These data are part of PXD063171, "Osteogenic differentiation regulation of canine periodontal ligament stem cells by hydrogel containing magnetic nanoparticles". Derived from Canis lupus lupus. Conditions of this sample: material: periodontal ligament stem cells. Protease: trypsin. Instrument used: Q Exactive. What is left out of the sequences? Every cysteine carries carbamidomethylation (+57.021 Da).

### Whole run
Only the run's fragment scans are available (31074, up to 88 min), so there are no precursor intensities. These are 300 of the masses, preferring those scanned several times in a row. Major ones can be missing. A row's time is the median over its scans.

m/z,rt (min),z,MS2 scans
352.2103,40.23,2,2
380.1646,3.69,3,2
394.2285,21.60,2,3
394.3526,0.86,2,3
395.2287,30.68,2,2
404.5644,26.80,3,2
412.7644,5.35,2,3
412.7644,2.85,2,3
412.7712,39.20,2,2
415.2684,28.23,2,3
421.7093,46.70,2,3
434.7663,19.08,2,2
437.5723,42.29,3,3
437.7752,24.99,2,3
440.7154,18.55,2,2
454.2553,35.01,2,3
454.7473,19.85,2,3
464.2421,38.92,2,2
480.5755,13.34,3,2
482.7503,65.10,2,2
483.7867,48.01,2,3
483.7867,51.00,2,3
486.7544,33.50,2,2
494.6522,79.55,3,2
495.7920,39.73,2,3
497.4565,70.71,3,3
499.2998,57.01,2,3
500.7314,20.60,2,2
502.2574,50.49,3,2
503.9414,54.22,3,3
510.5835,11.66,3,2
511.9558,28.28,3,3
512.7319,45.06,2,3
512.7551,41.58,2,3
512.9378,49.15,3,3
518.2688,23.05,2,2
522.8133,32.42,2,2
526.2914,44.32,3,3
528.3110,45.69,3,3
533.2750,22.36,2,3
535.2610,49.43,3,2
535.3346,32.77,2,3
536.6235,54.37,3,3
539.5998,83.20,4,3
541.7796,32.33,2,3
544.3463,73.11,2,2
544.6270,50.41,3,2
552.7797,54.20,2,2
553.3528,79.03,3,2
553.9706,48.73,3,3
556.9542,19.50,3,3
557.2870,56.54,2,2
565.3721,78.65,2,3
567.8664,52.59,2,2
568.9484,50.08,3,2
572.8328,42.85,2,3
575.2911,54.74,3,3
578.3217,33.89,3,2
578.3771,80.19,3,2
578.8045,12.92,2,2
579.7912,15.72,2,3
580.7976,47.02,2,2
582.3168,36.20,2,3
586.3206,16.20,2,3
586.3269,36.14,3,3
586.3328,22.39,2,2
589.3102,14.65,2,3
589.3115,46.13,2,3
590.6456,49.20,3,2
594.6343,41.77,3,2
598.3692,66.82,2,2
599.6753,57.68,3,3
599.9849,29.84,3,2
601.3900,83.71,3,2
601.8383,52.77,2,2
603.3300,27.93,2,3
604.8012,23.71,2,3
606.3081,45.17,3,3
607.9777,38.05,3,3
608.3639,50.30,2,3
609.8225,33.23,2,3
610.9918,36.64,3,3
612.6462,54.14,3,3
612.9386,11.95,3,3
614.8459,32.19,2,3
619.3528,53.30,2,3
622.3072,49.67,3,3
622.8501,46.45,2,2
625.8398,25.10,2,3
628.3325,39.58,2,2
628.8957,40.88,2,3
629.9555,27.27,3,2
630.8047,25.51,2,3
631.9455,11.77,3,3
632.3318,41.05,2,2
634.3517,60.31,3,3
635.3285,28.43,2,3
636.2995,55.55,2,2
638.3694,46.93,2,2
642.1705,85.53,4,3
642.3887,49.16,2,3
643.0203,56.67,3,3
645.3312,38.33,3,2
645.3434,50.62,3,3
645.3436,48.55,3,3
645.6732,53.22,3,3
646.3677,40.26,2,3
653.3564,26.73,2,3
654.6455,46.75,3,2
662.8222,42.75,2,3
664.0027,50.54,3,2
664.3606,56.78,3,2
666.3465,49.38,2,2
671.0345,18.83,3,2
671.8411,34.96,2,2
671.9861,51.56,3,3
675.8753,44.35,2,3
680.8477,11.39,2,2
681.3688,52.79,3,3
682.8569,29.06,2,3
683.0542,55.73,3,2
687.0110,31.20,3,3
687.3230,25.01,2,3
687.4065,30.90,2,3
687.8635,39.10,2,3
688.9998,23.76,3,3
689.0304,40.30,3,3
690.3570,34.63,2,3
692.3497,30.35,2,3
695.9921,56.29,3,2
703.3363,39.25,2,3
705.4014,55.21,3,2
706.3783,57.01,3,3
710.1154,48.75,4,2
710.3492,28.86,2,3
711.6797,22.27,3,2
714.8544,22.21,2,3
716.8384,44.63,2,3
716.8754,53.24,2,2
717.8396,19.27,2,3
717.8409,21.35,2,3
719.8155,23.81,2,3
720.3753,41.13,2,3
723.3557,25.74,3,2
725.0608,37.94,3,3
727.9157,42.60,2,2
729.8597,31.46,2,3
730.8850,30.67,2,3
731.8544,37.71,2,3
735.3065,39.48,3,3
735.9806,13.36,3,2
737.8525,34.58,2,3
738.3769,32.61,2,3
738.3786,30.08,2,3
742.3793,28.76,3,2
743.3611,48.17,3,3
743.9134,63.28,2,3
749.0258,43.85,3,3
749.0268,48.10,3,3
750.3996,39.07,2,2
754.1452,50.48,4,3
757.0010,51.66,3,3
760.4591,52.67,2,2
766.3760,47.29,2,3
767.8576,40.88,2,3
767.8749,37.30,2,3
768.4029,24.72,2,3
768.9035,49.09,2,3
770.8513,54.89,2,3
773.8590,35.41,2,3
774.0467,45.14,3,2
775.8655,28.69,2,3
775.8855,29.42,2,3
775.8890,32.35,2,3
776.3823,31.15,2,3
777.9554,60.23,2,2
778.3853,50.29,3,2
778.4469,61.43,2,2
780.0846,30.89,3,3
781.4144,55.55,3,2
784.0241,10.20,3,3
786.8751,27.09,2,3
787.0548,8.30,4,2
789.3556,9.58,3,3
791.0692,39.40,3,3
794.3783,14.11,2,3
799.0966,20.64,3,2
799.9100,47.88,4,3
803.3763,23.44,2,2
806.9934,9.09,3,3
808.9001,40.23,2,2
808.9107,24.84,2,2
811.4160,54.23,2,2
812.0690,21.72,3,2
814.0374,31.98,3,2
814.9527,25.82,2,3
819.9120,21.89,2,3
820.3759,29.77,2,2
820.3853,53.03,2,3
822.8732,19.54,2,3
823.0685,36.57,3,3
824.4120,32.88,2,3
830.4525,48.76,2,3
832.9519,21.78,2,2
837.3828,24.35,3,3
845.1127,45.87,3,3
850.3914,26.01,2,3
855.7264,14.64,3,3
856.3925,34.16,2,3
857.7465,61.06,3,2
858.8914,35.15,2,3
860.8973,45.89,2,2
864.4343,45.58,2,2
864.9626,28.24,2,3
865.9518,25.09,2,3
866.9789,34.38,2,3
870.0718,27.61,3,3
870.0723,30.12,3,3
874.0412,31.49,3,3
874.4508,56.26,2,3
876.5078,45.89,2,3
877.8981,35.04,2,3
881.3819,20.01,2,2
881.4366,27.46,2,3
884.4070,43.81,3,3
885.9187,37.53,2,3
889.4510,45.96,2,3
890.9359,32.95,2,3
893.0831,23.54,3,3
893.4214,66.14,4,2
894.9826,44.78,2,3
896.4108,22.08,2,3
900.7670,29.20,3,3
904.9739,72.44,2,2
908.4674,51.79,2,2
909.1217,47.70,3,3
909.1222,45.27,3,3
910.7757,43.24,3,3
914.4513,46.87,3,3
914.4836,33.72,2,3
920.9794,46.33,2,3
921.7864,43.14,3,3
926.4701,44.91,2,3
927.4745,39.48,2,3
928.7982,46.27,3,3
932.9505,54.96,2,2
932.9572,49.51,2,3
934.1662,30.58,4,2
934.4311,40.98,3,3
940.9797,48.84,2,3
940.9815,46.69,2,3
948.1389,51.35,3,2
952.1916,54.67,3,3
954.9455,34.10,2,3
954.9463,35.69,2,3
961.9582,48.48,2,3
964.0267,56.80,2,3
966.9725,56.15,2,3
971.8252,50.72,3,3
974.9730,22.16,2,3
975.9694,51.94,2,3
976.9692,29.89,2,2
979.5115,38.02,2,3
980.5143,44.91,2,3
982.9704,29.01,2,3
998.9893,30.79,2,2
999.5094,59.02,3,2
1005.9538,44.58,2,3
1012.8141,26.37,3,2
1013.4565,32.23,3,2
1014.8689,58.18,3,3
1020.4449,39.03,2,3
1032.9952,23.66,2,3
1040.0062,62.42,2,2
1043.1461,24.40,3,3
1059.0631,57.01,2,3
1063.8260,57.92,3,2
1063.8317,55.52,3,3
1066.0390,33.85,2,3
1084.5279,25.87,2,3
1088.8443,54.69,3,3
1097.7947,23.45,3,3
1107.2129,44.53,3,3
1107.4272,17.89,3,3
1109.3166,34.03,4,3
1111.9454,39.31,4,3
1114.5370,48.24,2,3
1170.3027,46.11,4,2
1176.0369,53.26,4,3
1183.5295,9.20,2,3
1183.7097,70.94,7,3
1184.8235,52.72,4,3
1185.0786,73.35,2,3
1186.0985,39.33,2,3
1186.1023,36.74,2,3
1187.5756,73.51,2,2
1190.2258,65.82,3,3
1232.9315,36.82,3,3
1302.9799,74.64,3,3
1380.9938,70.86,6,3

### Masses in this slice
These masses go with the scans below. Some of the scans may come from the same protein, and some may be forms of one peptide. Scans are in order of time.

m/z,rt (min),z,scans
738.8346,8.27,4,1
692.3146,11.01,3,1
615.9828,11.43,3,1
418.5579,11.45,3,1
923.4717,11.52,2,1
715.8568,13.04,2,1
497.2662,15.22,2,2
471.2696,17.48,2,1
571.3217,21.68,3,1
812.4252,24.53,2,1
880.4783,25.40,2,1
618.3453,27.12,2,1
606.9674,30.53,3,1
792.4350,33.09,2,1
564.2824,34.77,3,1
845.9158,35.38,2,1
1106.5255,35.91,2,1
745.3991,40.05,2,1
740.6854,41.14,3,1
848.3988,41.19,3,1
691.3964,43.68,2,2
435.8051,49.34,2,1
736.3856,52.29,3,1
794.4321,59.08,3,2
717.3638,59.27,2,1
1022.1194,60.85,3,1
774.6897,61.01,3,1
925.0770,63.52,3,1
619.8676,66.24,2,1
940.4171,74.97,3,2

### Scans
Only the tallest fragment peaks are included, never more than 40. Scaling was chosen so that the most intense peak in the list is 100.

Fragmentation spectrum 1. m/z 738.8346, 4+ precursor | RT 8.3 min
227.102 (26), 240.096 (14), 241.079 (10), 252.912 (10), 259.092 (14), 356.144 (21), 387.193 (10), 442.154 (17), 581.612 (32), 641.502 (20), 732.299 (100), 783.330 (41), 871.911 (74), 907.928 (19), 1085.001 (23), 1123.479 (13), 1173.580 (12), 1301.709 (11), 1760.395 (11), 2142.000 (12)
What it could be: unknown

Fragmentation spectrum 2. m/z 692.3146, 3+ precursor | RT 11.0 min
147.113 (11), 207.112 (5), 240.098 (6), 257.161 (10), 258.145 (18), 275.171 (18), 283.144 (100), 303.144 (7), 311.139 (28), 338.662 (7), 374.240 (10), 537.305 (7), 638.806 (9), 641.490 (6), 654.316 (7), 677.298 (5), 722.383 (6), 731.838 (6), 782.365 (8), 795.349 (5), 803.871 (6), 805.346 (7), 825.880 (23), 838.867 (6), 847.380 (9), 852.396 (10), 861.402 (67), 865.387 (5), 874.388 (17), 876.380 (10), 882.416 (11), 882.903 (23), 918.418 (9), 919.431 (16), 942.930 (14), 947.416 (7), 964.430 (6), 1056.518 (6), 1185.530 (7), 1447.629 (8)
What it could be: unidentified

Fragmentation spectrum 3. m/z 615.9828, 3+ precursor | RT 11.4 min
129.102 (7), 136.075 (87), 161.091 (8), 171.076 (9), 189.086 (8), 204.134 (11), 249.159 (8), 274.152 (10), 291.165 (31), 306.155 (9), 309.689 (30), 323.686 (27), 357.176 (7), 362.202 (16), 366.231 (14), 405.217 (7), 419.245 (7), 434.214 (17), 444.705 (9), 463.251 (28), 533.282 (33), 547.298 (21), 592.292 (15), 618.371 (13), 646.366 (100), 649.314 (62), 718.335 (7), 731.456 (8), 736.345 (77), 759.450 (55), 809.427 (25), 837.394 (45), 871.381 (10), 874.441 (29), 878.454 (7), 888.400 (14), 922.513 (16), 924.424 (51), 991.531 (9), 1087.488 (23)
What it could be: {"IPAHQVLYSTSGETASGK": "99%"}
Protein: Myoferlin (MYOF, A0A8C0N0J5)
Assigned peaks: {"129.102": "y(1)-H2O", "136.075": "Imm-Y", "161.091": "internal ST-CO", "171.076": "internal ST-H2O", "189.086": "internal ST", "204.134": "y(2)", "274.152": "b(5)++", "291.165": "y(3)", "306.155": "internal PAH", "323.686": "b(6)++", "362.202": "y(4)", "434.214": "internal PAHQ", "463.251": "y(5)", "533.282": "internal PAHQV", "547.298": "b(5)", "592.292": "y(6)", "618.371": "a(6)", "646.366": "b(6)", "649.314": "y(7)", "718.335": "y(8)-H2O", "731.456": "a(7)", "736.345": "y(8)", "759.450": "b(7)", "837.394": "y(9)", "922.513": "b(8)", "924.424": "y(10)", "991.531": "b(9)-H2O", "1087.488": "y(11)"}

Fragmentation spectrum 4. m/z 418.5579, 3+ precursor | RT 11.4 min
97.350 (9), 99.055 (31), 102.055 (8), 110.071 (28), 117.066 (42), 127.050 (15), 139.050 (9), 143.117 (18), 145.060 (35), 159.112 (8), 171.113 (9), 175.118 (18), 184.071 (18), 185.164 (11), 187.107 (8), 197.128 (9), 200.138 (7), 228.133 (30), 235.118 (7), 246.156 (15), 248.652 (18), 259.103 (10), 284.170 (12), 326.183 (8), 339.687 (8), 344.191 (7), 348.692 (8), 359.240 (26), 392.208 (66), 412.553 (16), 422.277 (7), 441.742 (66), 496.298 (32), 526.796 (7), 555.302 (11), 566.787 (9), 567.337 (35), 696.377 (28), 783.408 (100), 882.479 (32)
What it could be: {"GSGGIVSEAHLAR": "99%"}
Protein: Myoferlin (MYOF, A0A8C0N0J5)
Assigned peaks: {"102.055": "Imm-E", "110.071": "Imm-H", "117.066": "a(2)", "127.050": "b(2)-H2O", "143.117": "internal GI-CO", "145.060": "b(2)", "159.112": "internal VS-CO", "171.113": "internal GI", "175.118": "y(1)", "184.071": "b(3)-H2O", "187.107": "internal VS", "228.133": "internal GGI", "246.156": "y(2)", "248.652": "y(4)++", "259.103": "b(4)", "284.170": "y(5)++", "339.687": "y(6)-H2O++", "348.692": "y(6)++", "359.240": "y(3)", "392.208": "y(7)++", "412.553": "parent-H2O+++", "441.742": "y(8)++", "496.298": "y(4)", "526.796": "y(10)++", "555.302": "y(11)++", "567.337": "y(5)", "696.377": "y(6)", "783.408": "y(7)", "882.479": "y(8)"}

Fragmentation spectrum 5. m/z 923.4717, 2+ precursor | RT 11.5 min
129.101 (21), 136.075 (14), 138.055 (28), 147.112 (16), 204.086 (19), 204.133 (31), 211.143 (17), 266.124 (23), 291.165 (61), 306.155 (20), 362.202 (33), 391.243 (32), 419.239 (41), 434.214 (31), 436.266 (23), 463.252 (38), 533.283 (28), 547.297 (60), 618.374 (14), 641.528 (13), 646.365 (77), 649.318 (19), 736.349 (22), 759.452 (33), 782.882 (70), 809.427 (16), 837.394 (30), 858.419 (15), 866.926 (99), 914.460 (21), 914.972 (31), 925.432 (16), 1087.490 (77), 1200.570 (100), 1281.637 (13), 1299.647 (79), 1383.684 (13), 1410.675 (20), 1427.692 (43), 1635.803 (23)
The same neutral mass as scan 3, at another charge and at about the same time. Shared peaks include that scan's y(2), y(3), y(4), y(5), y(7), y(8), y(9) and y(11).
What it could be: {"IPAHQVLYSTSGETASGK": "99%"}
Protein: Myoferlin (MYOF, A0A8C0N0J5)
Assigned peaks: {"129.101": "y(1)-H2O", "136.075": "Imm-Y", "147.112": "y(1)", "204.133": "y(2)", "211.143": "b(2)", "266.124": "internal HQ", "291.165": "y(3)", "306.155": "internal PAH", "362.202": "y(4)", "391.243": "a(4)", "419.239": "b(4)", "434.214": "internal PAHQ", "463.252": "y(5)", "533.283": "internal PAHQV", "547.297": "b(5)", "618.374": "a(6)", "646.365": "b(6)", "649.318": "y(7)", "736.349": "y(8)", "759.452": "b(7)", "782.882": "y(15)++", "837.394": "y(9)", "858.419": "y(17)-NH3++", "866.926": "y(17)++", "914.460": "parent-H2O++", "1087.490": "y(11)", "1200.570": "y(12)", "1281.637": "y(13)-H2O", "1299.647": "y(13)", "1383.684": "b(13)", "1410.675": "y(14)-NH3", "1427.692": "y(14)", "1635.803": "y(16)"}

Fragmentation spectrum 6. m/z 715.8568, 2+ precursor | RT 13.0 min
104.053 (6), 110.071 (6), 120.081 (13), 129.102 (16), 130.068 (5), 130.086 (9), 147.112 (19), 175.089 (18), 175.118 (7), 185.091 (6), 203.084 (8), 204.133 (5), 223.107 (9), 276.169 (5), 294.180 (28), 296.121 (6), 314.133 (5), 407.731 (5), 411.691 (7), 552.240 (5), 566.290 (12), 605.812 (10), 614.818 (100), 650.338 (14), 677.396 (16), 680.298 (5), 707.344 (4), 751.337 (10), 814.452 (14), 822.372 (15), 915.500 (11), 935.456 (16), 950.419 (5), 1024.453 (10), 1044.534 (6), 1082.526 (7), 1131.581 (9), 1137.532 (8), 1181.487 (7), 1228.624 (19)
What it could be: {"MAPSETHGAAAIFK": "99%"}
Protein: Myoferlin (MYOF, A0A8C0N0J5)
Assigned peaks: {"104.053": "Imm-M", "110.071": "Imm-H", "120.081": "Imm-F", "129.102": "y(1)-H2O", "130.086": "y(1)-NH3", "147.112": "y(1)", "175.089": "a(2)", "185.091": "internal PS", "203.084": "b(2)", "276.169": "y(2)-H2O", "294.180": "y(2)", "296.121": "internal PSE-H2O", "314.133": "internal PSE", "407.731": "y(8)++", "552.240": "internal PSETH", "566.290": "y(11)++", "605.812": "y(12)-H2O++", "614.818": "y(12)++", "650.338": "y(13)++", "677.396": "y(7)", "707.344": "parent-NH3++", "814.452": "y(8)", "915.500": "y(9)", "1024.453": "b(11)", "1044.534": "y(10)", "1131.581": "y(11)", "1137.532": "b(12)", "1228.624": "y(12)"}

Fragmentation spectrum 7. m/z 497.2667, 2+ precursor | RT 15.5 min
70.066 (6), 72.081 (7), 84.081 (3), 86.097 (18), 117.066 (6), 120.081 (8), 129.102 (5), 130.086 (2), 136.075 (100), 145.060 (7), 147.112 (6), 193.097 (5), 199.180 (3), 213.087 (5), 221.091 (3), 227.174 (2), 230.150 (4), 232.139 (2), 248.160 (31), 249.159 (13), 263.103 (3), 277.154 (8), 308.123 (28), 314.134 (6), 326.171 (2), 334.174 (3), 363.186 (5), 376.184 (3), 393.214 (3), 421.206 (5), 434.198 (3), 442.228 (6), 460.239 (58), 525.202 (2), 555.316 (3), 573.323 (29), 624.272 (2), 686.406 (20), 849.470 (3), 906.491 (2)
What it could be: {"SGYLLPDTK": "99%"}
Protein: Endoplasmin (HSP90B1, P41148)
Assigned peaks: {"70.066": "Imm-P", "84.081": "Imm-K-NH3", "86.097": "Imm-L/I", "117.066": "a(2)", "129.102": "y(1)-H2O", "130.086": "y(1)-NH3", "136.075": "Imm-Y", "145.060": "b(2)", "147.112": "y(1)", "193.097": "internal GY-CO", "199.180": "internal LL-CO", "213.087": "internal PD", "221.091": "internal GY", "227.174": "internal LL", "230.150": "y(2)-H2O", "248.160": "y(2)", "249.159": "internal YL-CO", "277.154": "internal YL", "308.123": "b(3)", "314.134": "internal PDT", "326.171": "internal LPD", "334.174": "internal GYL", "363.186": "y(3)", "393.214": "a(4)", "421.206": "b(4)", "442.228": "y(4)-H2O", "460.239": "y(4)", "555.316": "y(5)-H2O", "573.323": "y(5)", "686.406": "y(6)", "849.470": "y(7)", "906.491": "y(8)"}

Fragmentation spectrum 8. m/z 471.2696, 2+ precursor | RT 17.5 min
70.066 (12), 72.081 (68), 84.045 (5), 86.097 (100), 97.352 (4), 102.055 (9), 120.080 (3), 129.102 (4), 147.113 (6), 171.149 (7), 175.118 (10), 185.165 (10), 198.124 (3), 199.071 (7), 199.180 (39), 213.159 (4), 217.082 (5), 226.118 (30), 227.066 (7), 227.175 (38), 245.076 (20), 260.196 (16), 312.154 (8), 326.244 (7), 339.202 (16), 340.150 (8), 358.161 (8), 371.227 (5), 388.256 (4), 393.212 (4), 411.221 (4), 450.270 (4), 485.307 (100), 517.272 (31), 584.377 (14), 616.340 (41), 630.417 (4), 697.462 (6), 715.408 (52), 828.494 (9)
What it could be: {"EDLVPQLK": "99%"}
Protein: Myoferlin (MYOF, A0A8C0N0J5)
Assigned peaks: {"70.066": "Imm-P", "72.081": "Imm-V", "84.045": "Imm-E-H2O", "86.097": "Imm-L/I", "102.055": "a(1)", "129.102": "y(1)-H2O", "147.113": "y(1)", "185.165": "internal LV-CO", "198.124": "internal PQ-CO", "213.159": "internal LV", "217.082": "a(2)", "226.118": "internal PQ", "227.066": "b(2)-H2O", "245.076": "b(2)", "260.196": "y(2)", "339.202": "internal PQL", "340.150": "b(3)-H2O", "358.161": "b(3)", "371.227": "y(3)-NH3", "388.256": "y(3)", "485.307": "y(4)", "584.377": "y(5)", "697.462": "y(6)"}

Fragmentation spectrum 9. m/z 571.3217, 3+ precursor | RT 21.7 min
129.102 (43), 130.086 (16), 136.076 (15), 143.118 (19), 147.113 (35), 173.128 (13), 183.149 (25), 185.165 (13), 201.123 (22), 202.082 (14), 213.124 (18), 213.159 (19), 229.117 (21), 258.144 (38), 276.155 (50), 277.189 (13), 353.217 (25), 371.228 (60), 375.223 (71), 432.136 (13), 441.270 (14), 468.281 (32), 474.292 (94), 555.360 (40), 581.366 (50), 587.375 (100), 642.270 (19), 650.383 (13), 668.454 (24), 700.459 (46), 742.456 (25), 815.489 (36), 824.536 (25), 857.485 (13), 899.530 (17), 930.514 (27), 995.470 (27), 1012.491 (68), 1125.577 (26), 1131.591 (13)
What it could be: {"KLEPISNDDLLVVEK": "99%"}
Protein: Myoferlin (MYOF, A0A8C0N0J5)
Assigned peaks: {"129.102": "y(1)-H2O", "130.086": "y(1)-NH3", "147.113": "y(1)", "173.128": "internal IS-CO", "185.165": "internal LV-CO", "201.123": "internal IS", "202.082": "internal SN", "213.159": "internal LV", "229.117": "internal DL", "258.144": "y(2)-H2O", "276.155": "y(2)", "353.217": "b(3)-H2O", "371.228": "b(3)", "375.223": "y(3)", "432.136": "internal SNDD", "441.270": "internal DLLV", "468.281": "b(4)", "474.292": "y(4)", "581.366": "b(5)", "587.375": "y(5)", "642.270": "internal PISNDD", "650.383": "b(6)-H2O", "700.459": "y(6)", "815.489": "y(7)", "930.514": "y(8)", "995.470": "b(9)-NH3", "1012.491": "b(9)", "1125.577": "b(10)", "1131.591": "y(10)"}

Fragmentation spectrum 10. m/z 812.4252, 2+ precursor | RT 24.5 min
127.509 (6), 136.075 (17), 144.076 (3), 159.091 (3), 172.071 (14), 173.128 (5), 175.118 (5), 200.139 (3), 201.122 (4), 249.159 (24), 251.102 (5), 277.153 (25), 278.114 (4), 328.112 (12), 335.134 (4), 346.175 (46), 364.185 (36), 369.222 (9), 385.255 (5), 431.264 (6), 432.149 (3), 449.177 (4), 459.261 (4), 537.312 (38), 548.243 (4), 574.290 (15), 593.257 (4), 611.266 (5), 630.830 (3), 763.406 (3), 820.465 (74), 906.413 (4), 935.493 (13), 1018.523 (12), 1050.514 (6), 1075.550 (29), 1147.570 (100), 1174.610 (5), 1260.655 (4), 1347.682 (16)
What it could be: {"IYSLPDDPSVPAPPR": "99%"}
Protein: Myoferlin (MYOF, A0A8C0N0J5)
Assigned peaks: {"136.075": "Imm-Y", "173.128": "internal SL-CO", "175.118": "y(1)", "201.122": "internal SL", "249.159": "a(2)", "251.102": "internal YS", "277.153": "b(2)", "328.112": "internal PDD", "346.175": "b(3)-H2O", "364.185": "b(3)", "369.222": "y(3)", "459.261": "b(4)-H2O", "537.312": "y(5)", "574.290": "y(11)++", "611.266": "internal PDDPSV", "630.830": "y(12)++", "820.465": "y(8)", "935.493": "y(9)", "1050.514": "y(10)", "1147.570": "y(11)", "1260.655": "y(12)", "1347.682": "y(13)"}

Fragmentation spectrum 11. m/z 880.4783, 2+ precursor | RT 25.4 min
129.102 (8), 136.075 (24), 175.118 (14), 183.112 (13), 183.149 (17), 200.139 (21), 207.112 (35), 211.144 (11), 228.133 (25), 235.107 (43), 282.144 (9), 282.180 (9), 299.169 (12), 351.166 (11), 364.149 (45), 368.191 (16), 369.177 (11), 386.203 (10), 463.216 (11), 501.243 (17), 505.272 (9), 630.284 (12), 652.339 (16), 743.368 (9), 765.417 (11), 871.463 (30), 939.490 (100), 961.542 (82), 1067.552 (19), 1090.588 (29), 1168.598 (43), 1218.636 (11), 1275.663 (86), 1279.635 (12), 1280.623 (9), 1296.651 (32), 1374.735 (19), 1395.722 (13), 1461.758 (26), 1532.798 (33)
What it could be: {"QVASVGQEPVLFSGSVR": "90%"}
Protein: Antigen peptide transporter 2 (TAP2, A0A8C0T7U4)
Assigned peaks: {"175.118": "y(1)", "200.139": "a(2)", "228.133": "b(2)", "282.144": "b(3)-NH3", "299.169": "b(3)", "368.191": "b(4)-H2O", "369.177": "b(4)-NH3", "386.203": "b(4)", "505.272": "y(5)", "652.339": "y(6)", "765.417": "y(7)", "871.463": "parent-H2O++", "961.542": "y(9)", "1090.588": "y(10)", "1218.636": "y(11)", "1275.663": "y(12)", "1374.735": "y(13)", "1461.758": "y(14)", "1532.798": "y(15)"}
Likely also present: AYEVQTQPVLEYYR (2+, m/z 879.94): b(2) 235.107, b(3) 364.149, b(4) 463.216, y(3) 501.243, y(4) 630.284, y(5) 743.368, y(7) 939.490, y(8) 1067.552, y(9) 1168.598, y(10) 1296.651, y(11) 1395.722

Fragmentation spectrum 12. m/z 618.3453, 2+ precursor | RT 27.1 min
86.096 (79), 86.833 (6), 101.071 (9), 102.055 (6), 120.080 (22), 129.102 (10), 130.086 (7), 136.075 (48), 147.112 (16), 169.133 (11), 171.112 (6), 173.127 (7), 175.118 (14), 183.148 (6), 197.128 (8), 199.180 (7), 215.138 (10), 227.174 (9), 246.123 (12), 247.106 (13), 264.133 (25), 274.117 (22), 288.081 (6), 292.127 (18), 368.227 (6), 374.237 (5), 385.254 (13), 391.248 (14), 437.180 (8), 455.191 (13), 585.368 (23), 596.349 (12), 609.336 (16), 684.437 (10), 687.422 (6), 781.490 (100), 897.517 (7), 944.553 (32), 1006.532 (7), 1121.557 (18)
What it could be: {"QYYPVSIPLR": "99%"}
Protein: Raftlin, lipid raft linker 1 (RFTN1, A0A8I3PJF7)
Assigned peaks: {"86.096": "Imm-L/I", "101.071": "a(1)", "136.075": "Imm-Y", "169.133": "internal PV-CO", "175.118": "y(1)", "197.128": "internal PV", "264.133": "a(2)", "274.117": "b(2)-H2O", "292.127": "b(2)", "368.227": "y(3)-NH3", "385.254": "y(3)", "391.248": "y(7)++", "437.180": "b(3)-H2O", "455.191": "b(3)", "585.368": "y(5)", "609.336": "parent-H2O++", "684.437": "y(6)", "781.490": "y(7)", "944.553": "y(8)"}

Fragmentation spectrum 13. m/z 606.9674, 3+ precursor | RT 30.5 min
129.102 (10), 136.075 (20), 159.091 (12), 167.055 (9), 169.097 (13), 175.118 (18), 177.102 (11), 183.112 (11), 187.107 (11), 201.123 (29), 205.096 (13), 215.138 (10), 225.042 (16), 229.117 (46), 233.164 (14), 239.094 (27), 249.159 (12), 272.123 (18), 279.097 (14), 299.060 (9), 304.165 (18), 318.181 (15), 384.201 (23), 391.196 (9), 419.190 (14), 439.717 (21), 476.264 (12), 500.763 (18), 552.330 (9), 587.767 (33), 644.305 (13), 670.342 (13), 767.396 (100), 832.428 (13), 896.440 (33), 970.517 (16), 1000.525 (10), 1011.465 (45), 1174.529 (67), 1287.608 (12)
What it could be: {"IDVGFIYDEPGHAVMR": "99%"}
Protein: Myoferlin (MYOF, A0A8C0N0J5)
Assigned peaks: {"136.075": "Imm-Y", "175.118": "y(1)", "177.102": "internal GF-CO", "201.123": "a(2)", "205.096": "internal GF", "229.117": "b(2)", "272.123": "internal DVG", "279.097": "internal YD", "304.165": "internal VGF", "318.181": "internal GFI", "384.201": "y(7)++", "419.190": "internal DVGF", "439.717": "y(8)-H2O++", "476.264": "y(4)", "587.767": "y(10)++", "644.305": "y(11)++", "670.342": "y(6)", "767.396": "y(7)", "896.440": "y(8)", "1011.465": "y(9)", "1174.529": "y(10)", "1287.608": "y(11)"}

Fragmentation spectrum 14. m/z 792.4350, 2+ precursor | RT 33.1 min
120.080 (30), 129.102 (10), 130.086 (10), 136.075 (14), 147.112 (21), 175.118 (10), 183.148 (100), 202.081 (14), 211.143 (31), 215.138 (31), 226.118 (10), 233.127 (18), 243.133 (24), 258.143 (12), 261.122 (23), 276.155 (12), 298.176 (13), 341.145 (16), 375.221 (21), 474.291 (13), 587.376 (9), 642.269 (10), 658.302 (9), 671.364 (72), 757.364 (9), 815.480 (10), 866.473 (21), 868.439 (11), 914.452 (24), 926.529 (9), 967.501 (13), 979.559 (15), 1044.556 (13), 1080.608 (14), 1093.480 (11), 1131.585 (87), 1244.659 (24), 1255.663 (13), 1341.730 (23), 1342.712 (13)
Against scan 9, the neutral mass is about 128.09 Da lighter. The peaks in common include that scan's y(1), y(2), y(3), y(4), y(5), y(7) and y(10). Moved by the same mass: that scan's b(3) to 243.133 (b(2) here).
What it could be: {"LEPISNDDLLVVEK": "90%"}
Protein: Myoferlin (MYOF, A0A8C0N0J5)
Assigned peaks: {"129.102": "y(1)-H2O", "130.086": "y(1)-NH3", "147.112": "y(1)", "183.148": "internal PI-CO", "202.081": "internal SN", "211.143": "internal PI", "215.138": "a(2)", "243.133": "b(2)", "258.143": "y(2)-H2O", "276.155": "y(2)", "298.176": "internal PIS", "375.221": "y(3)", "474.291": "y(4)", "587.376": "y(5)", "642.269": "internal PISNDD", "671.364": "y(12)++", "815.480": "y(7)", "1044.556": "y(9)", "1131.585": "y(10)", "1244.659": "y(11)", "1341.730": "y(12)"}

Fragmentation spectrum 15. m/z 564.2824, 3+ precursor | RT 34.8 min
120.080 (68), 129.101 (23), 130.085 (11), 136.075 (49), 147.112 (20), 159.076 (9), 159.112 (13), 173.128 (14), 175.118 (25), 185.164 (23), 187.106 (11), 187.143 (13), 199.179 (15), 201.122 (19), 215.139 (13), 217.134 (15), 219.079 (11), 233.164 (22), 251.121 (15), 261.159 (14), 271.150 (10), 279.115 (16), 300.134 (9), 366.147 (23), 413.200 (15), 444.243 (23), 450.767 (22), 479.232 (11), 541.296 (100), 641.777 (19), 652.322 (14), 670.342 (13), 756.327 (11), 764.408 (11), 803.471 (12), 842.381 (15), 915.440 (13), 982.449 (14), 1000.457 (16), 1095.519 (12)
What it could be: {"VSMFILGTGDEPPAEK": "90%"}
Protein: Myoferlin (MYOF, A0A8C0N0J5)
Assigned peaks: {"120.080": "Imm-F", "129.101": "y(1)-H2O", "130.085": "y(1)-NH3", "147.112": "y(1)", "159.076": "internal GT", "159.112": "a(2)", "187.106": "b(2)", "219.079": "internal SM", "233.164": "internal FI-CO", "251.121": "internal MF-CO", "261.159": "internal FI", "271.150": "y(5)++", "279.115": "internal MF", "300.134": "b(3)-H2O", "366.147": "internal SMF", "444.243": "y(4)", "479.232": "internal SMFI", "541.296": "y(5)", "652.322": "y(6)-H2O", "670.342": "y(6)", "842.381": "y(8)", "982.449": "y(10)-H2O", "1000.457": "y(10)", "1095.519": "y(11)-H2O"}

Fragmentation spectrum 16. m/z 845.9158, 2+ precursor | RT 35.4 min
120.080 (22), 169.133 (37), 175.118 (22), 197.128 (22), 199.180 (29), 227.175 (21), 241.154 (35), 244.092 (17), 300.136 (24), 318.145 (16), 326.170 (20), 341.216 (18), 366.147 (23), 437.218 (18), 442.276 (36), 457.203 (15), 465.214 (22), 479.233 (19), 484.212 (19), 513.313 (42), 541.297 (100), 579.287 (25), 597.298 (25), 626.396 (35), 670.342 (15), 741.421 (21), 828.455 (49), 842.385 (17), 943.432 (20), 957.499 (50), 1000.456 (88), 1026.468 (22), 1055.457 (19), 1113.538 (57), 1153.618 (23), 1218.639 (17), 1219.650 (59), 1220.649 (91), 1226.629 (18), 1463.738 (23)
Same neutral mass as scan 15, at another charge. Recurring here: that scan's y(5), y(6), y(8) and y(10).
What it could be: {"VSMFILGTGDEPPAEK": "90%"}
Protein: Myoferlin (MYOF, A0A8C0N0J5)
Assigned peaks: {"120.080": "Imm-F", "300.136": "b(3)-H2O", "318.145": "b(3)", "366.147": "internal SMF", "437.218": "a(4)", "465.214": "b(4)", "479.233": "internal SMFI", "541.297": "y(5)", "670.342": "y(6)", "842.385": "y(8)", "943.432": "y(9)", "1000.456": "y(10)", "1113.538": "y(11)", "1226.629": "y(12)"}

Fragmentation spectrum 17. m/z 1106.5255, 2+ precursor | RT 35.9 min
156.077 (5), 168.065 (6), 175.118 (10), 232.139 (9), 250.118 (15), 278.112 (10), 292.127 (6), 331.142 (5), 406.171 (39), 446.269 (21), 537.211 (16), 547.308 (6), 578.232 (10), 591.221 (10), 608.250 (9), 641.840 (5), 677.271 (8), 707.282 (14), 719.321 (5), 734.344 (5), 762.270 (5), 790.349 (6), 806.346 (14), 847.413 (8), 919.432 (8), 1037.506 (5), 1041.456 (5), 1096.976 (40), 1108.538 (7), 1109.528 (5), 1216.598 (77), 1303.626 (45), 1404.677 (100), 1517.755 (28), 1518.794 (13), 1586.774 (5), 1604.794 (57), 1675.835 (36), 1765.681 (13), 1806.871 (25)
What it could be: {"NYQMASITSPSLIVECGGER": "99%"}
Protein: Myoferlin (MYOF, A0A8C0N0J5)
Assigned peaks: {"175.118": "y(1)", "250.118": "a(2)", "278.112": "b(2)", "292.127": "internal YQ", "331.142": "internal QMA", "406.171": "b(3)", "537.211": "b(4)", "578.232": "y(5)", "591.221": "b(5)-NH3", "608.250": "b(5)", "677.271": "b(6)-H2O", "707.282": "y(6)", "790.349": "b(7)-H2O", "806.346": "y(7)", "919.432": "y(8)", "1216.598": "y(11)", "1303.626": "y(12)", "1404.677": "y(13)", "1517.755": "y(14)", "1586.774": "y(15)-H2O", "1604.794": "y(15)", "1675.835": "y(16)", "1806.871": "y(17)"}

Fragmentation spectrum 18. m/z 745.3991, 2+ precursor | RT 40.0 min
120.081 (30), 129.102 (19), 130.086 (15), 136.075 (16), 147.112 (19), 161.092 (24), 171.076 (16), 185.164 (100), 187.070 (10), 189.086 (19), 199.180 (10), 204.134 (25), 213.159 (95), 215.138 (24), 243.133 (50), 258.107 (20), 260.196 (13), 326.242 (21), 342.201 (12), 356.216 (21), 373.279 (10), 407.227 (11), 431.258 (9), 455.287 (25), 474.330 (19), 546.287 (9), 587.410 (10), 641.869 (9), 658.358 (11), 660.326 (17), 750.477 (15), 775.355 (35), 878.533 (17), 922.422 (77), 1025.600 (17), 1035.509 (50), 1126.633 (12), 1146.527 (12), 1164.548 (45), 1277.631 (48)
What it could be: {"VIIELFDNDQVGK": "99%"}
Protein: Myoferlin (MYOF, A0A8C0N0J5)
Assigned peaks: {"120.081": "Imm-F", "129.102": "y(1)-H2O", "130.086": "y(1)-NH3", "147.112": "y(1)", "185.164": "a(2)", "204.134": "y(2)", "213.159": "b(2)", "215.138": "internal IE-CO", "243.133": "internal IE", "326.242": "b(3)", "356.216": "internal IIE", "431.258": "y(4)", "455.287": "b(4)", "546.287": "y(5)", "660.326": "y(6)", "775.355": "y(7)", "922.422": "y(8)", "1035.509": "y(9)", "1164.548": "y(10)", "1277.631": "y(11)"}

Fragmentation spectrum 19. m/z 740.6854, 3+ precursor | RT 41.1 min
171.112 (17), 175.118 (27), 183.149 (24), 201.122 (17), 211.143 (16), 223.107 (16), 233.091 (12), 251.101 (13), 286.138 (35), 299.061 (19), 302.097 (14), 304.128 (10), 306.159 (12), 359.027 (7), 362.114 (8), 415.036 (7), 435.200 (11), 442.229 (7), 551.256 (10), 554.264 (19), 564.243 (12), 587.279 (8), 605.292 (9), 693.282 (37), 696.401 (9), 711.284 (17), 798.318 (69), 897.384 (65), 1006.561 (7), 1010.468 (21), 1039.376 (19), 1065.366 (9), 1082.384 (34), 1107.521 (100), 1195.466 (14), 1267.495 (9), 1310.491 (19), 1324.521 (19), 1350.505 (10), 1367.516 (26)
What it could be: {"YSATTVFGANTPIVSCNFDR": "90%"}
Protein: Myoferlin (MYOF, A0A8C0N0J5)
Assigned peaks: {"175.118": "y(1)", "183.149": "internal PI-CO", "201.122": "internal TV", "211.143": "internal PI", "223.107": "a(2)", "233.091": "b(2)-H2O", "251.101": "b(2)", "304.128": "b(3)-H2O", "362.114": "internal SCN", "551.256": "y(4)", "554.264": "y(9)++", "605.292": "b(6)-H2O", "711.284": "y(5)", "798.318": "y(6)", "897.384": "y(7)", "1010.468": "y(8)", "1107.521": "y(9)"}

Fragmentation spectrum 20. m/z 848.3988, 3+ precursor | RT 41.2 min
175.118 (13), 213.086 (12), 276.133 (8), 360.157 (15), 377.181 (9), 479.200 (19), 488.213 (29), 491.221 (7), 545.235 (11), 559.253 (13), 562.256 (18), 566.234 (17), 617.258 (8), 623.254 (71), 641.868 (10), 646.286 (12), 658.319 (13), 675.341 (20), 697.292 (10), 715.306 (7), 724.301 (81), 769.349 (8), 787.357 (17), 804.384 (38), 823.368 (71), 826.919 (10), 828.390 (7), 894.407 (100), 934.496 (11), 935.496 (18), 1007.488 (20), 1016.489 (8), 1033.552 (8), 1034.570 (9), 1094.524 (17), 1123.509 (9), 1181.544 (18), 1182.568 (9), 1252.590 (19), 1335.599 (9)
What it could be: {"AAFSNALEPDFQASSIAVTGSGSCR": "99%"}
Protein: Dystroglycan 1 (DAG1, Q9TSZ6)
Assigned peaks: {"175.118": "y(1)", "213.086": "internal PD", "276.133": "internal FQ", "377.181": "b(4)", "479.200": "y(4)", "488.213": "internal PDFQ", "491.221": "b(5)", "545.235": "b(6)-NH3", "562.256": "b(6)", "566.234": "y(5)", "623.254": "y(6)", "658.319": "b(7)-NH3", "675.341": "b(7)", "724.301": "y(7)", "787.357": "b(8)-NH3", "804.384": "b(8)", "823.368": "y(8)", "894.407": "y(9)", "1007.488": "y(10)", "1094.524": "y(11)", "1181.544": "y(12)", "1252.590": "y(13)"}

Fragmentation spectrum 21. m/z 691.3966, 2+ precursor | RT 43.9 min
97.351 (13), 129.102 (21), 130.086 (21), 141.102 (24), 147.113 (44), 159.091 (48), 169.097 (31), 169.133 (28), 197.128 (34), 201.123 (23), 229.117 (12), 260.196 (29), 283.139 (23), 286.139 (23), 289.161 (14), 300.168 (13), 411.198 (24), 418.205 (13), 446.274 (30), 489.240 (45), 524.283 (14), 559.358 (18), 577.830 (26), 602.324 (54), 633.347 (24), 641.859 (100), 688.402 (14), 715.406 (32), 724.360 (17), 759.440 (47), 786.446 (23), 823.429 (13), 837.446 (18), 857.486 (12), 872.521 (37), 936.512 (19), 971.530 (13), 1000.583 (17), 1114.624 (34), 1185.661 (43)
What it could be: {"VPANQLAEIWLK": "99%"}
Protein: Myoferlin (MYOF, A0A8C0N0J5)
Assigned peaks: {"129.102": "y(1)-H2O", "130.086": "y(1)-NH3", "141.102": "internal PA-CO", "147.113": "y(1)", "159.091": "Imm-W", "169.097": "internal PA", "169.133": "a(2)", "197.128": "b(2)", "260.196": "y(2)", "283.139": "internal PAN", "300.168": "internal IW", "411.198": "internal PANQ", "446.274": "y(3)", "524.283": "internal PANQL", "559.358": "y(4)", "633.347": "y(11)-NH3++", "641.859": "y(11)++", "688.402": "y(5)", "759.440": "y(6)", "823.429": "b(8)", "872.521": "y(7)", "936.512": "b(9)", "1000.583": "y(8)", "1114.624": "y(9)", "1185.661": "y(10)"}
Likely also present: DLGLSESGEDVNAAILAEGGR (3+, m/z 691.68): b(2) 229.117, b(3) 286.139, y(3) 289.161, y(4) 418.205, y(5) 489.240, y(6) 602.324, y(7) 715.406, y(8) 786.446, y(9) 857.486, y(10) 971.530

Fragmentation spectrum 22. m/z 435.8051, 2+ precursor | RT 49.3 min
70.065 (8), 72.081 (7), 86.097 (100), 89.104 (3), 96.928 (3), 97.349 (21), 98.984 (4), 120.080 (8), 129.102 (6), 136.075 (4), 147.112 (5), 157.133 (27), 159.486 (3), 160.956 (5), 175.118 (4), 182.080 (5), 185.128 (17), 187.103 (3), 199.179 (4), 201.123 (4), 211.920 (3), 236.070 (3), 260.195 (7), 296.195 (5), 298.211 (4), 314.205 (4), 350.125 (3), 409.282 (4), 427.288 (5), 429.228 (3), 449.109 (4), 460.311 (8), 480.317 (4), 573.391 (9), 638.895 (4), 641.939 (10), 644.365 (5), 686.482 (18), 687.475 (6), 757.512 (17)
What it could be: {"LALLSLLK": "95%"}
Protein: Antigen peptide transporter 2 (TAP2, A0A8C0T7U4)
Assigned peaks: {"86.097": "Imm-L/I", "129.102": "y(1)-H2O", "147.112": "y(1)", "157.133": "a(2)", "185.128": "b(2)", "201.123": "internal LS", "260.195": "y(2)", "296.195": "internal LLS-H2O", "298.211": "b(3)", "314.205": "internal LLS", "427.288": "parent-NH3++", "460.311": "y(4)", "480.317": "b(5)-H2O", "573.391": "y(5)", "686.482": "y(6)", "757.512": "y(7)"}

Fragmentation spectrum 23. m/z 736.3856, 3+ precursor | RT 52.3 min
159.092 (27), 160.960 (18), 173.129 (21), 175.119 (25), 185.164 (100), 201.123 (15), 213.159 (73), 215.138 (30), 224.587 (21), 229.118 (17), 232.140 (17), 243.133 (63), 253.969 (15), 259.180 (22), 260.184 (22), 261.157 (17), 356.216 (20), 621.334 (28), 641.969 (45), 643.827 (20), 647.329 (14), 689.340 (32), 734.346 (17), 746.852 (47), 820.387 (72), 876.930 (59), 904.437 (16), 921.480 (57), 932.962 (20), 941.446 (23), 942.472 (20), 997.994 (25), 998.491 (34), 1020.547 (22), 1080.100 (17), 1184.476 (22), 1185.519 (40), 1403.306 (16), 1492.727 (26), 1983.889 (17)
What it could be: {"VIIELFDNDQVGKDEFLGR": "99%"}
Protein: Myoferlin (MYOF, A0A8C0N0J5)
Assigned peaks: {"175.119": "y(1)", "185.164": "a(2)", "213.159": "b(2)", "215.138": "internal IE-CO", "232.140": "y(2)", "243.133": "internal IE", "261.157": "internal LF", "356.216": "internal IIE", "621.334": "y(5)", "689.340": "y(12)++", "746.852": "y(13)++", "820.387": "y(14)++", "876.930": "y(15)++", "921.480": "y(8)", "941.446": "y(16)++", "997.994": "y(17)++", "998.491": "y(17)++ iso1", "1020.547": "y(9)"}

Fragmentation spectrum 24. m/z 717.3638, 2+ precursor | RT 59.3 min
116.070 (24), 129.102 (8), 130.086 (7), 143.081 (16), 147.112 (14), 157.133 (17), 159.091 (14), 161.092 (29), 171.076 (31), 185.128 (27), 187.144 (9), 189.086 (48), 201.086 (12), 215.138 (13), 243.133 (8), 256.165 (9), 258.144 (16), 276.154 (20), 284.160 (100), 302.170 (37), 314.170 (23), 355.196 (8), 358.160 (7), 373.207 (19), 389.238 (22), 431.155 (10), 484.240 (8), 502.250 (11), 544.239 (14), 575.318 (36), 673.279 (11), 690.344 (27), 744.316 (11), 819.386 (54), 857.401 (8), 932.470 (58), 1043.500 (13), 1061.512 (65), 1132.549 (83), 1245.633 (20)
What it could be: {"STLAEIEDWLEK": "99%"}
Protein: Myoferlin (MYOF, A0A8C0N0J5)
Assigned peaks: {"129.102": "y(1)-H2O", "130.086": "y(1)-NH3", "147.112": "y(1)", "157.133": "internal LA-CO", "159.091": "Imm-W", "161.092": "a(2)", "171.076": "b(2)-H2O", "185.128": "internal LA", "187.144": "internal TL-CO", "189.086": "b(2)", "201.086": "internal AE", "215.138": "internal TL", "243.133": "internal EI", "258.144": "y(2)-H2O", "276.154": "y(2)", "284.160": "b(3)-H2O", "302.170": "b(3)", "314.170": "internal LAE", "355.196": "b(4)-H2O", "358.160": "internal IED", "373.207": "b(4)", "389.238": "y(3)", "431.155": "internal EDW", "484.240": "b(5)-H2O", "502.250": "b(5)", "544.239": "internal IEDW", "575.318": "y(4)", "690.344": "y(5)", "819.386": "y(6)", "932.470": "y(7)", "1043.500": "y(8)-H2O", "1061.512": "y(8)", "1132.549": "y(9)", "1245.633": "y(10)"}

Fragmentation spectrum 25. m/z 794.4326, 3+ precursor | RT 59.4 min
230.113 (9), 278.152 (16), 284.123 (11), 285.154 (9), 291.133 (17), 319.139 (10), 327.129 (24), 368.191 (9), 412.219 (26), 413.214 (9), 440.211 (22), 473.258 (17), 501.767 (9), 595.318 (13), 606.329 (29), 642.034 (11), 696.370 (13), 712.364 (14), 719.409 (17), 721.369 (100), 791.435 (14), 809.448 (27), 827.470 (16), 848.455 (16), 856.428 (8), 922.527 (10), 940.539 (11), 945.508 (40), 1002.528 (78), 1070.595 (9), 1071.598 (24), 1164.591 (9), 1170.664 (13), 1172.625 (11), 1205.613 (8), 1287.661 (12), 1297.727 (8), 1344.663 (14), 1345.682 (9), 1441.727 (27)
What it could be: {"AGGVQTVTLIPGDGIGPEISAAVMK": "99%"}
Protein: Isocitrate dehydrogenase [NAD] subunit, mitochondrial (IDH3A, A0A8C0MAD2)
Assigned peaks: {"230.113": "internal QT", "278.152": "y(2)", "284.123": "internal GPE", "285.154": "b(4)", "327.129": "internal PGDG", "413.214": "b(5)", "440.211": "internal PGDGI", "473.258": "y(9)++", "501.767": "y(10)++", "595.318": "b(7)-H2O", "606.329": "y(6)", "696.370": "b(8)-H2O", "712.364": "y(15)-H2O++", "719.409": "y(7)", "721.369": "y(15)++", "809.448": "b(9)-H2O", "827.470": "b(9)", "848.455": "y(8)", "922.527": "b(10)-H2O", "940.539": "b(10)", "945.508": "y(9)", "1002.528": "y(10)", "1172.625": "y(12)", "1287.661": "y(13)", "1344.663": "y(14)", "1441.727": "y(15)"}

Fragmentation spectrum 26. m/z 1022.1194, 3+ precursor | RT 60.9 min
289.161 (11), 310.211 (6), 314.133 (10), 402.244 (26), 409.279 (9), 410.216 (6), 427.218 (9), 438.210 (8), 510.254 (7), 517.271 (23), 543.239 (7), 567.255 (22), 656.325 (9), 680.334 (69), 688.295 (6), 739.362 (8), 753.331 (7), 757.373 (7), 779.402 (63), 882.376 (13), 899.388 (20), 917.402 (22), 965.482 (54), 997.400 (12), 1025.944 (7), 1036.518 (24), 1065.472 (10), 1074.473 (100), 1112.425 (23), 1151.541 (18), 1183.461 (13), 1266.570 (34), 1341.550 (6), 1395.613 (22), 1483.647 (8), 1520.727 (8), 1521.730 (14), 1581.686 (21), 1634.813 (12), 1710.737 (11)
What it could be: {"AASPSELTCPPGWEWEDDAWVYDINR": "99%"}
Protein: Myoferlin (MYOF, A0A8C0N0J5)
Assigned peaks: {"289.161": "y(2)", "314.133": "internal PSE", "402.244": "y(3)", "427.218": "internal PSEL", "438.210": "internal PPGW", "510.254": "y(8)-NH3++", "517.271": "y(4)", "543.239": "b(6)", "567.255": "internal PPGWE", "656.325": "b(7)", "680.334": "y(5)", "688.295": "internal PSELTC", "739.362": "b(8)-H2O", "753.331": "internal PPGWEW", "757.373": "b(8)", "779.402": "y(6)", "899.388": "b(9)-H2O", "917.402": "b(9)", "965.482": "y(7)", "1025.944": "y(16)++", "1036.518": "y(8)", "1065.472": "y(17)-H2O++", "1074.473": "y(17)++", "1151.541": "y(9)", "1266.570": "y(10)", "1395.613": "y(11)", "1483.647": "b(14)", "1581.686": "y(12)", "1710.737": "y(13)"}

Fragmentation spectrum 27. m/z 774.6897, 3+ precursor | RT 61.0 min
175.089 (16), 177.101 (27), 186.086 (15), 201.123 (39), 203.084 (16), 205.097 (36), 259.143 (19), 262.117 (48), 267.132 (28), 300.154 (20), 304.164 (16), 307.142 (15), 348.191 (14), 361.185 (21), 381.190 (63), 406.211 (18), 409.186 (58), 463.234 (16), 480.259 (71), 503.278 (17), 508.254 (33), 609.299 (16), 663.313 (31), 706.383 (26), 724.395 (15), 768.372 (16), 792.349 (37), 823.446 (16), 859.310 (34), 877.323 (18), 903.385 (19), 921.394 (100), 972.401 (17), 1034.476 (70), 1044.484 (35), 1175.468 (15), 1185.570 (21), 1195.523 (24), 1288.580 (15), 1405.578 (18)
What it could be: {"MAEDEAETIANLIEECGGLEK": "90%"}
Protein: Importin subunit alpha (KPNA4, A0A8P0PM48)
Assigned peaks: {"175.089": "a(2)", "203.084": "b(2)", "300.154": "internal GLE", "503.278": "y(5)", "663.313": "y(6)", "792.349": "y(7)", "859.310": "b(8)-H2O", "877.323": "b(8)", "903.385": "y(8)-H2O", "921.394": "y(8)", "972.401": "b(9)-H2O", "1034.476": "y(9)", "1175.468": "b(11)", "1288.580": "b(12)"}

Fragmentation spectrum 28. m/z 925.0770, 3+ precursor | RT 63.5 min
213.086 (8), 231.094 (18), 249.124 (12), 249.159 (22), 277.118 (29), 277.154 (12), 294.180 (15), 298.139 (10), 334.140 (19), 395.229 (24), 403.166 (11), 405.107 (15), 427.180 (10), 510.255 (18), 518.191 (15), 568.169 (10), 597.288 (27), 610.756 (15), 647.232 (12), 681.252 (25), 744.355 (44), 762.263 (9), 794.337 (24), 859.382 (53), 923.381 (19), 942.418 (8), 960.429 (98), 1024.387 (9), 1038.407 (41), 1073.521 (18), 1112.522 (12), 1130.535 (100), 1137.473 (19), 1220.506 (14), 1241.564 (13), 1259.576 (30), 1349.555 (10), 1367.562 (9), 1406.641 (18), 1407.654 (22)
What it could be: {"IYDCELEDVTEFEGLTDFSDTFK": "99%"}
Protein: Myoferlin (MYOF, A0A8C0N0J5)
Assigned peaks: {"249.124": "internal TF", "249.159": "a(2)", "277.118": "internal EF", "277.154": "b(2)", "294.180": "y(2)", "334.140": "internal FEG", "395.229": "y(3)", "403.166": "internal CEL", "405.107": "internal DCE", "510.255": "y(4)", "518.191": "internal DCEL", "568.169": "internal YDCE", "597.288": "y(5)", "681.252": "b(5)", "744.355": "y(6)", "794.337": "b(6)", "859.382": "y(7)", "923.381": "b(7)", "942.418": "y(8)-H2O", "960.429": "y(8)", "1038.407": "b(8)", "1073.521": "y(9)", "1112.522": "y(10)-H2O", "1130.535": "y(10)", "1137.473": "b(9)", "1220.506": "b(10)-H2O", "1241.564": "y(11)-H2O", "1259.576": "y(11)", "1349.555": "b(11)-H2O", "1367.562": "b(11)", "1406.641": "y(12)", "1407.654": "y(12) iso1"}

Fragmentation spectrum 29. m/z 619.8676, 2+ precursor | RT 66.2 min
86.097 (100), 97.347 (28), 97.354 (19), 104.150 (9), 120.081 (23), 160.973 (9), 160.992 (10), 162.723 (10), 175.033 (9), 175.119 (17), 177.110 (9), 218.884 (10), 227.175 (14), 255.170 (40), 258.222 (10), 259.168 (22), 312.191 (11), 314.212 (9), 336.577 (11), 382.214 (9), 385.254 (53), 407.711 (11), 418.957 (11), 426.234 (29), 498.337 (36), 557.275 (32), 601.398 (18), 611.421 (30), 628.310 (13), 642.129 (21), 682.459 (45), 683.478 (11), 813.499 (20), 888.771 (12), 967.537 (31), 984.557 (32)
What it could be: {"(fo)-LIGNMALLPIR": "90%"}
Protein: Actin-related protein 2/3 complex subunit 3 (A0A8C0T9U0)
Assigned peaks: {"86.097": "Imm-L/I", "175.119": "y(1)", "227.175": "a(2)", "255.170": "b(2)", "312.191": "b(3)", "385.254": "y(3)", "426.234": "b(4)", "498.337": "y(4)", "557.275": "b(5)", "611.421": "y(5)", "628.310": "b(6)", "682.459": "y(6)", "813.499": "y(7)", "967.537": "y(9)-NH3", "984.557": "y(9)"}

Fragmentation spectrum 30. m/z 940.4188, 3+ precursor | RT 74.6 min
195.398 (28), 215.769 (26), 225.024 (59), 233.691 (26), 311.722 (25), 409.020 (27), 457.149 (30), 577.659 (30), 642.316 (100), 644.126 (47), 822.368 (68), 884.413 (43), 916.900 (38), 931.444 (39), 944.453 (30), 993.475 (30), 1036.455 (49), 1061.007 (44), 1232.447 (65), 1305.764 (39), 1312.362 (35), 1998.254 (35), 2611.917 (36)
What it could be: no peptide assigned

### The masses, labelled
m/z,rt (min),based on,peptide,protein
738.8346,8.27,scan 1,unassigned,-
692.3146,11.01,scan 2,unassigned,-
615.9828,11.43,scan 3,IPAHQVLYSTSGETASGK,MYOF
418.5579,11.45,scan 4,GSGGIVSEAHLAR,MYOF
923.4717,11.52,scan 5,IPAHQVLYSTSGETASGK,MYOF
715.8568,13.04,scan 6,MAPSETHGAAAIFK,MYOF
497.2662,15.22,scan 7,SGYLLPDTK,HSP90B1
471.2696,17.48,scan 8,EDLVPQLK,MYOF
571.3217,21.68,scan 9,KLEPISNDDLLVVEK,MYOF
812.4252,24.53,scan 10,IYSLPDDPSVPAPPR,MYOF
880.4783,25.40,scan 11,QVASVGQEPVLFSGSVR,TAP2
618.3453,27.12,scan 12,QYYPVSIPLR,RFTN1
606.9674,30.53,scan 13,IDVGFIYDEPGHAVMR,MYOF
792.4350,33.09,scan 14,LEPISNDDLLVVEK,MYOF
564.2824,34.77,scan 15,VSMFILGTGDEPPAEK,MYOF
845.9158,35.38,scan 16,VSMFILGTGDEPPAEK,MYOF
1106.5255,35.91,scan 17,NYQMASITSPSLIVECGGER,MYOF
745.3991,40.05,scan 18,VIIELFDNDQVGK,MYOF
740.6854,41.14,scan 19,YSATTVFGANTPIVSCNFDR,MYOF
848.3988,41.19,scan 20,AAFSNALEPDFQASSIAVTGSGSCR,DAG1
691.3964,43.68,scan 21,VPANQLAEIWLK,MYOF
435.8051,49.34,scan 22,LALLSLLK,TAP2
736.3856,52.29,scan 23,VIIELFDNDQVGKDEFLGR,MYOF
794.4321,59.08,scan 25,AGGVQTVTLIPGDGIGPEISAAVMK,IDH3A
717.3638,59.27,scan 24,STLAEIEDWLEK,MYOF
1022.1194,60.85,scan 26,AASPSELTCPPGWEWEDDAWVYDINR,MYOF
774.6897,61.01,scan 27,MAEDEAETIANLIEECGGLEK,KPNA4
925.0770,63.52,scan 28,IYDCELEDVTEFEGLTDFSDTFK,MYOF
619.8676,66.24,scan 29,(fo)-LIGNMALLPIR,Actin-related protein 2/3 complex subunit 3 (A0A8C0T9U0)
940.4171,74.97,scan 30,unassigned,-

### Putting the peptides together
- Scans 3, 4, 5, 6, 8, 9, 10, 13, 14, 15, 16, 17, 18, 19, 21, 23, 24, 26 and 28: 17 peptides of Myoferlin (MYOF, A0A8C0N0J5). These scans cover residues 168-180, 282-297, 318-333, 540-554, 669-680, 736-747, 778-795, 948-973, 1067-1080, 1103-1122, 1198-1216, 1305-1324, 1396-1403, 1486-1508 and 1532-1546 of its 2067 residues.
- Scans 11 and 22: 2 peptides of Antigen peptide transporter 2 (TAP2, A0A8C0T7U4). These scans cover residues 292-299 and 545-561 of its 703 residues.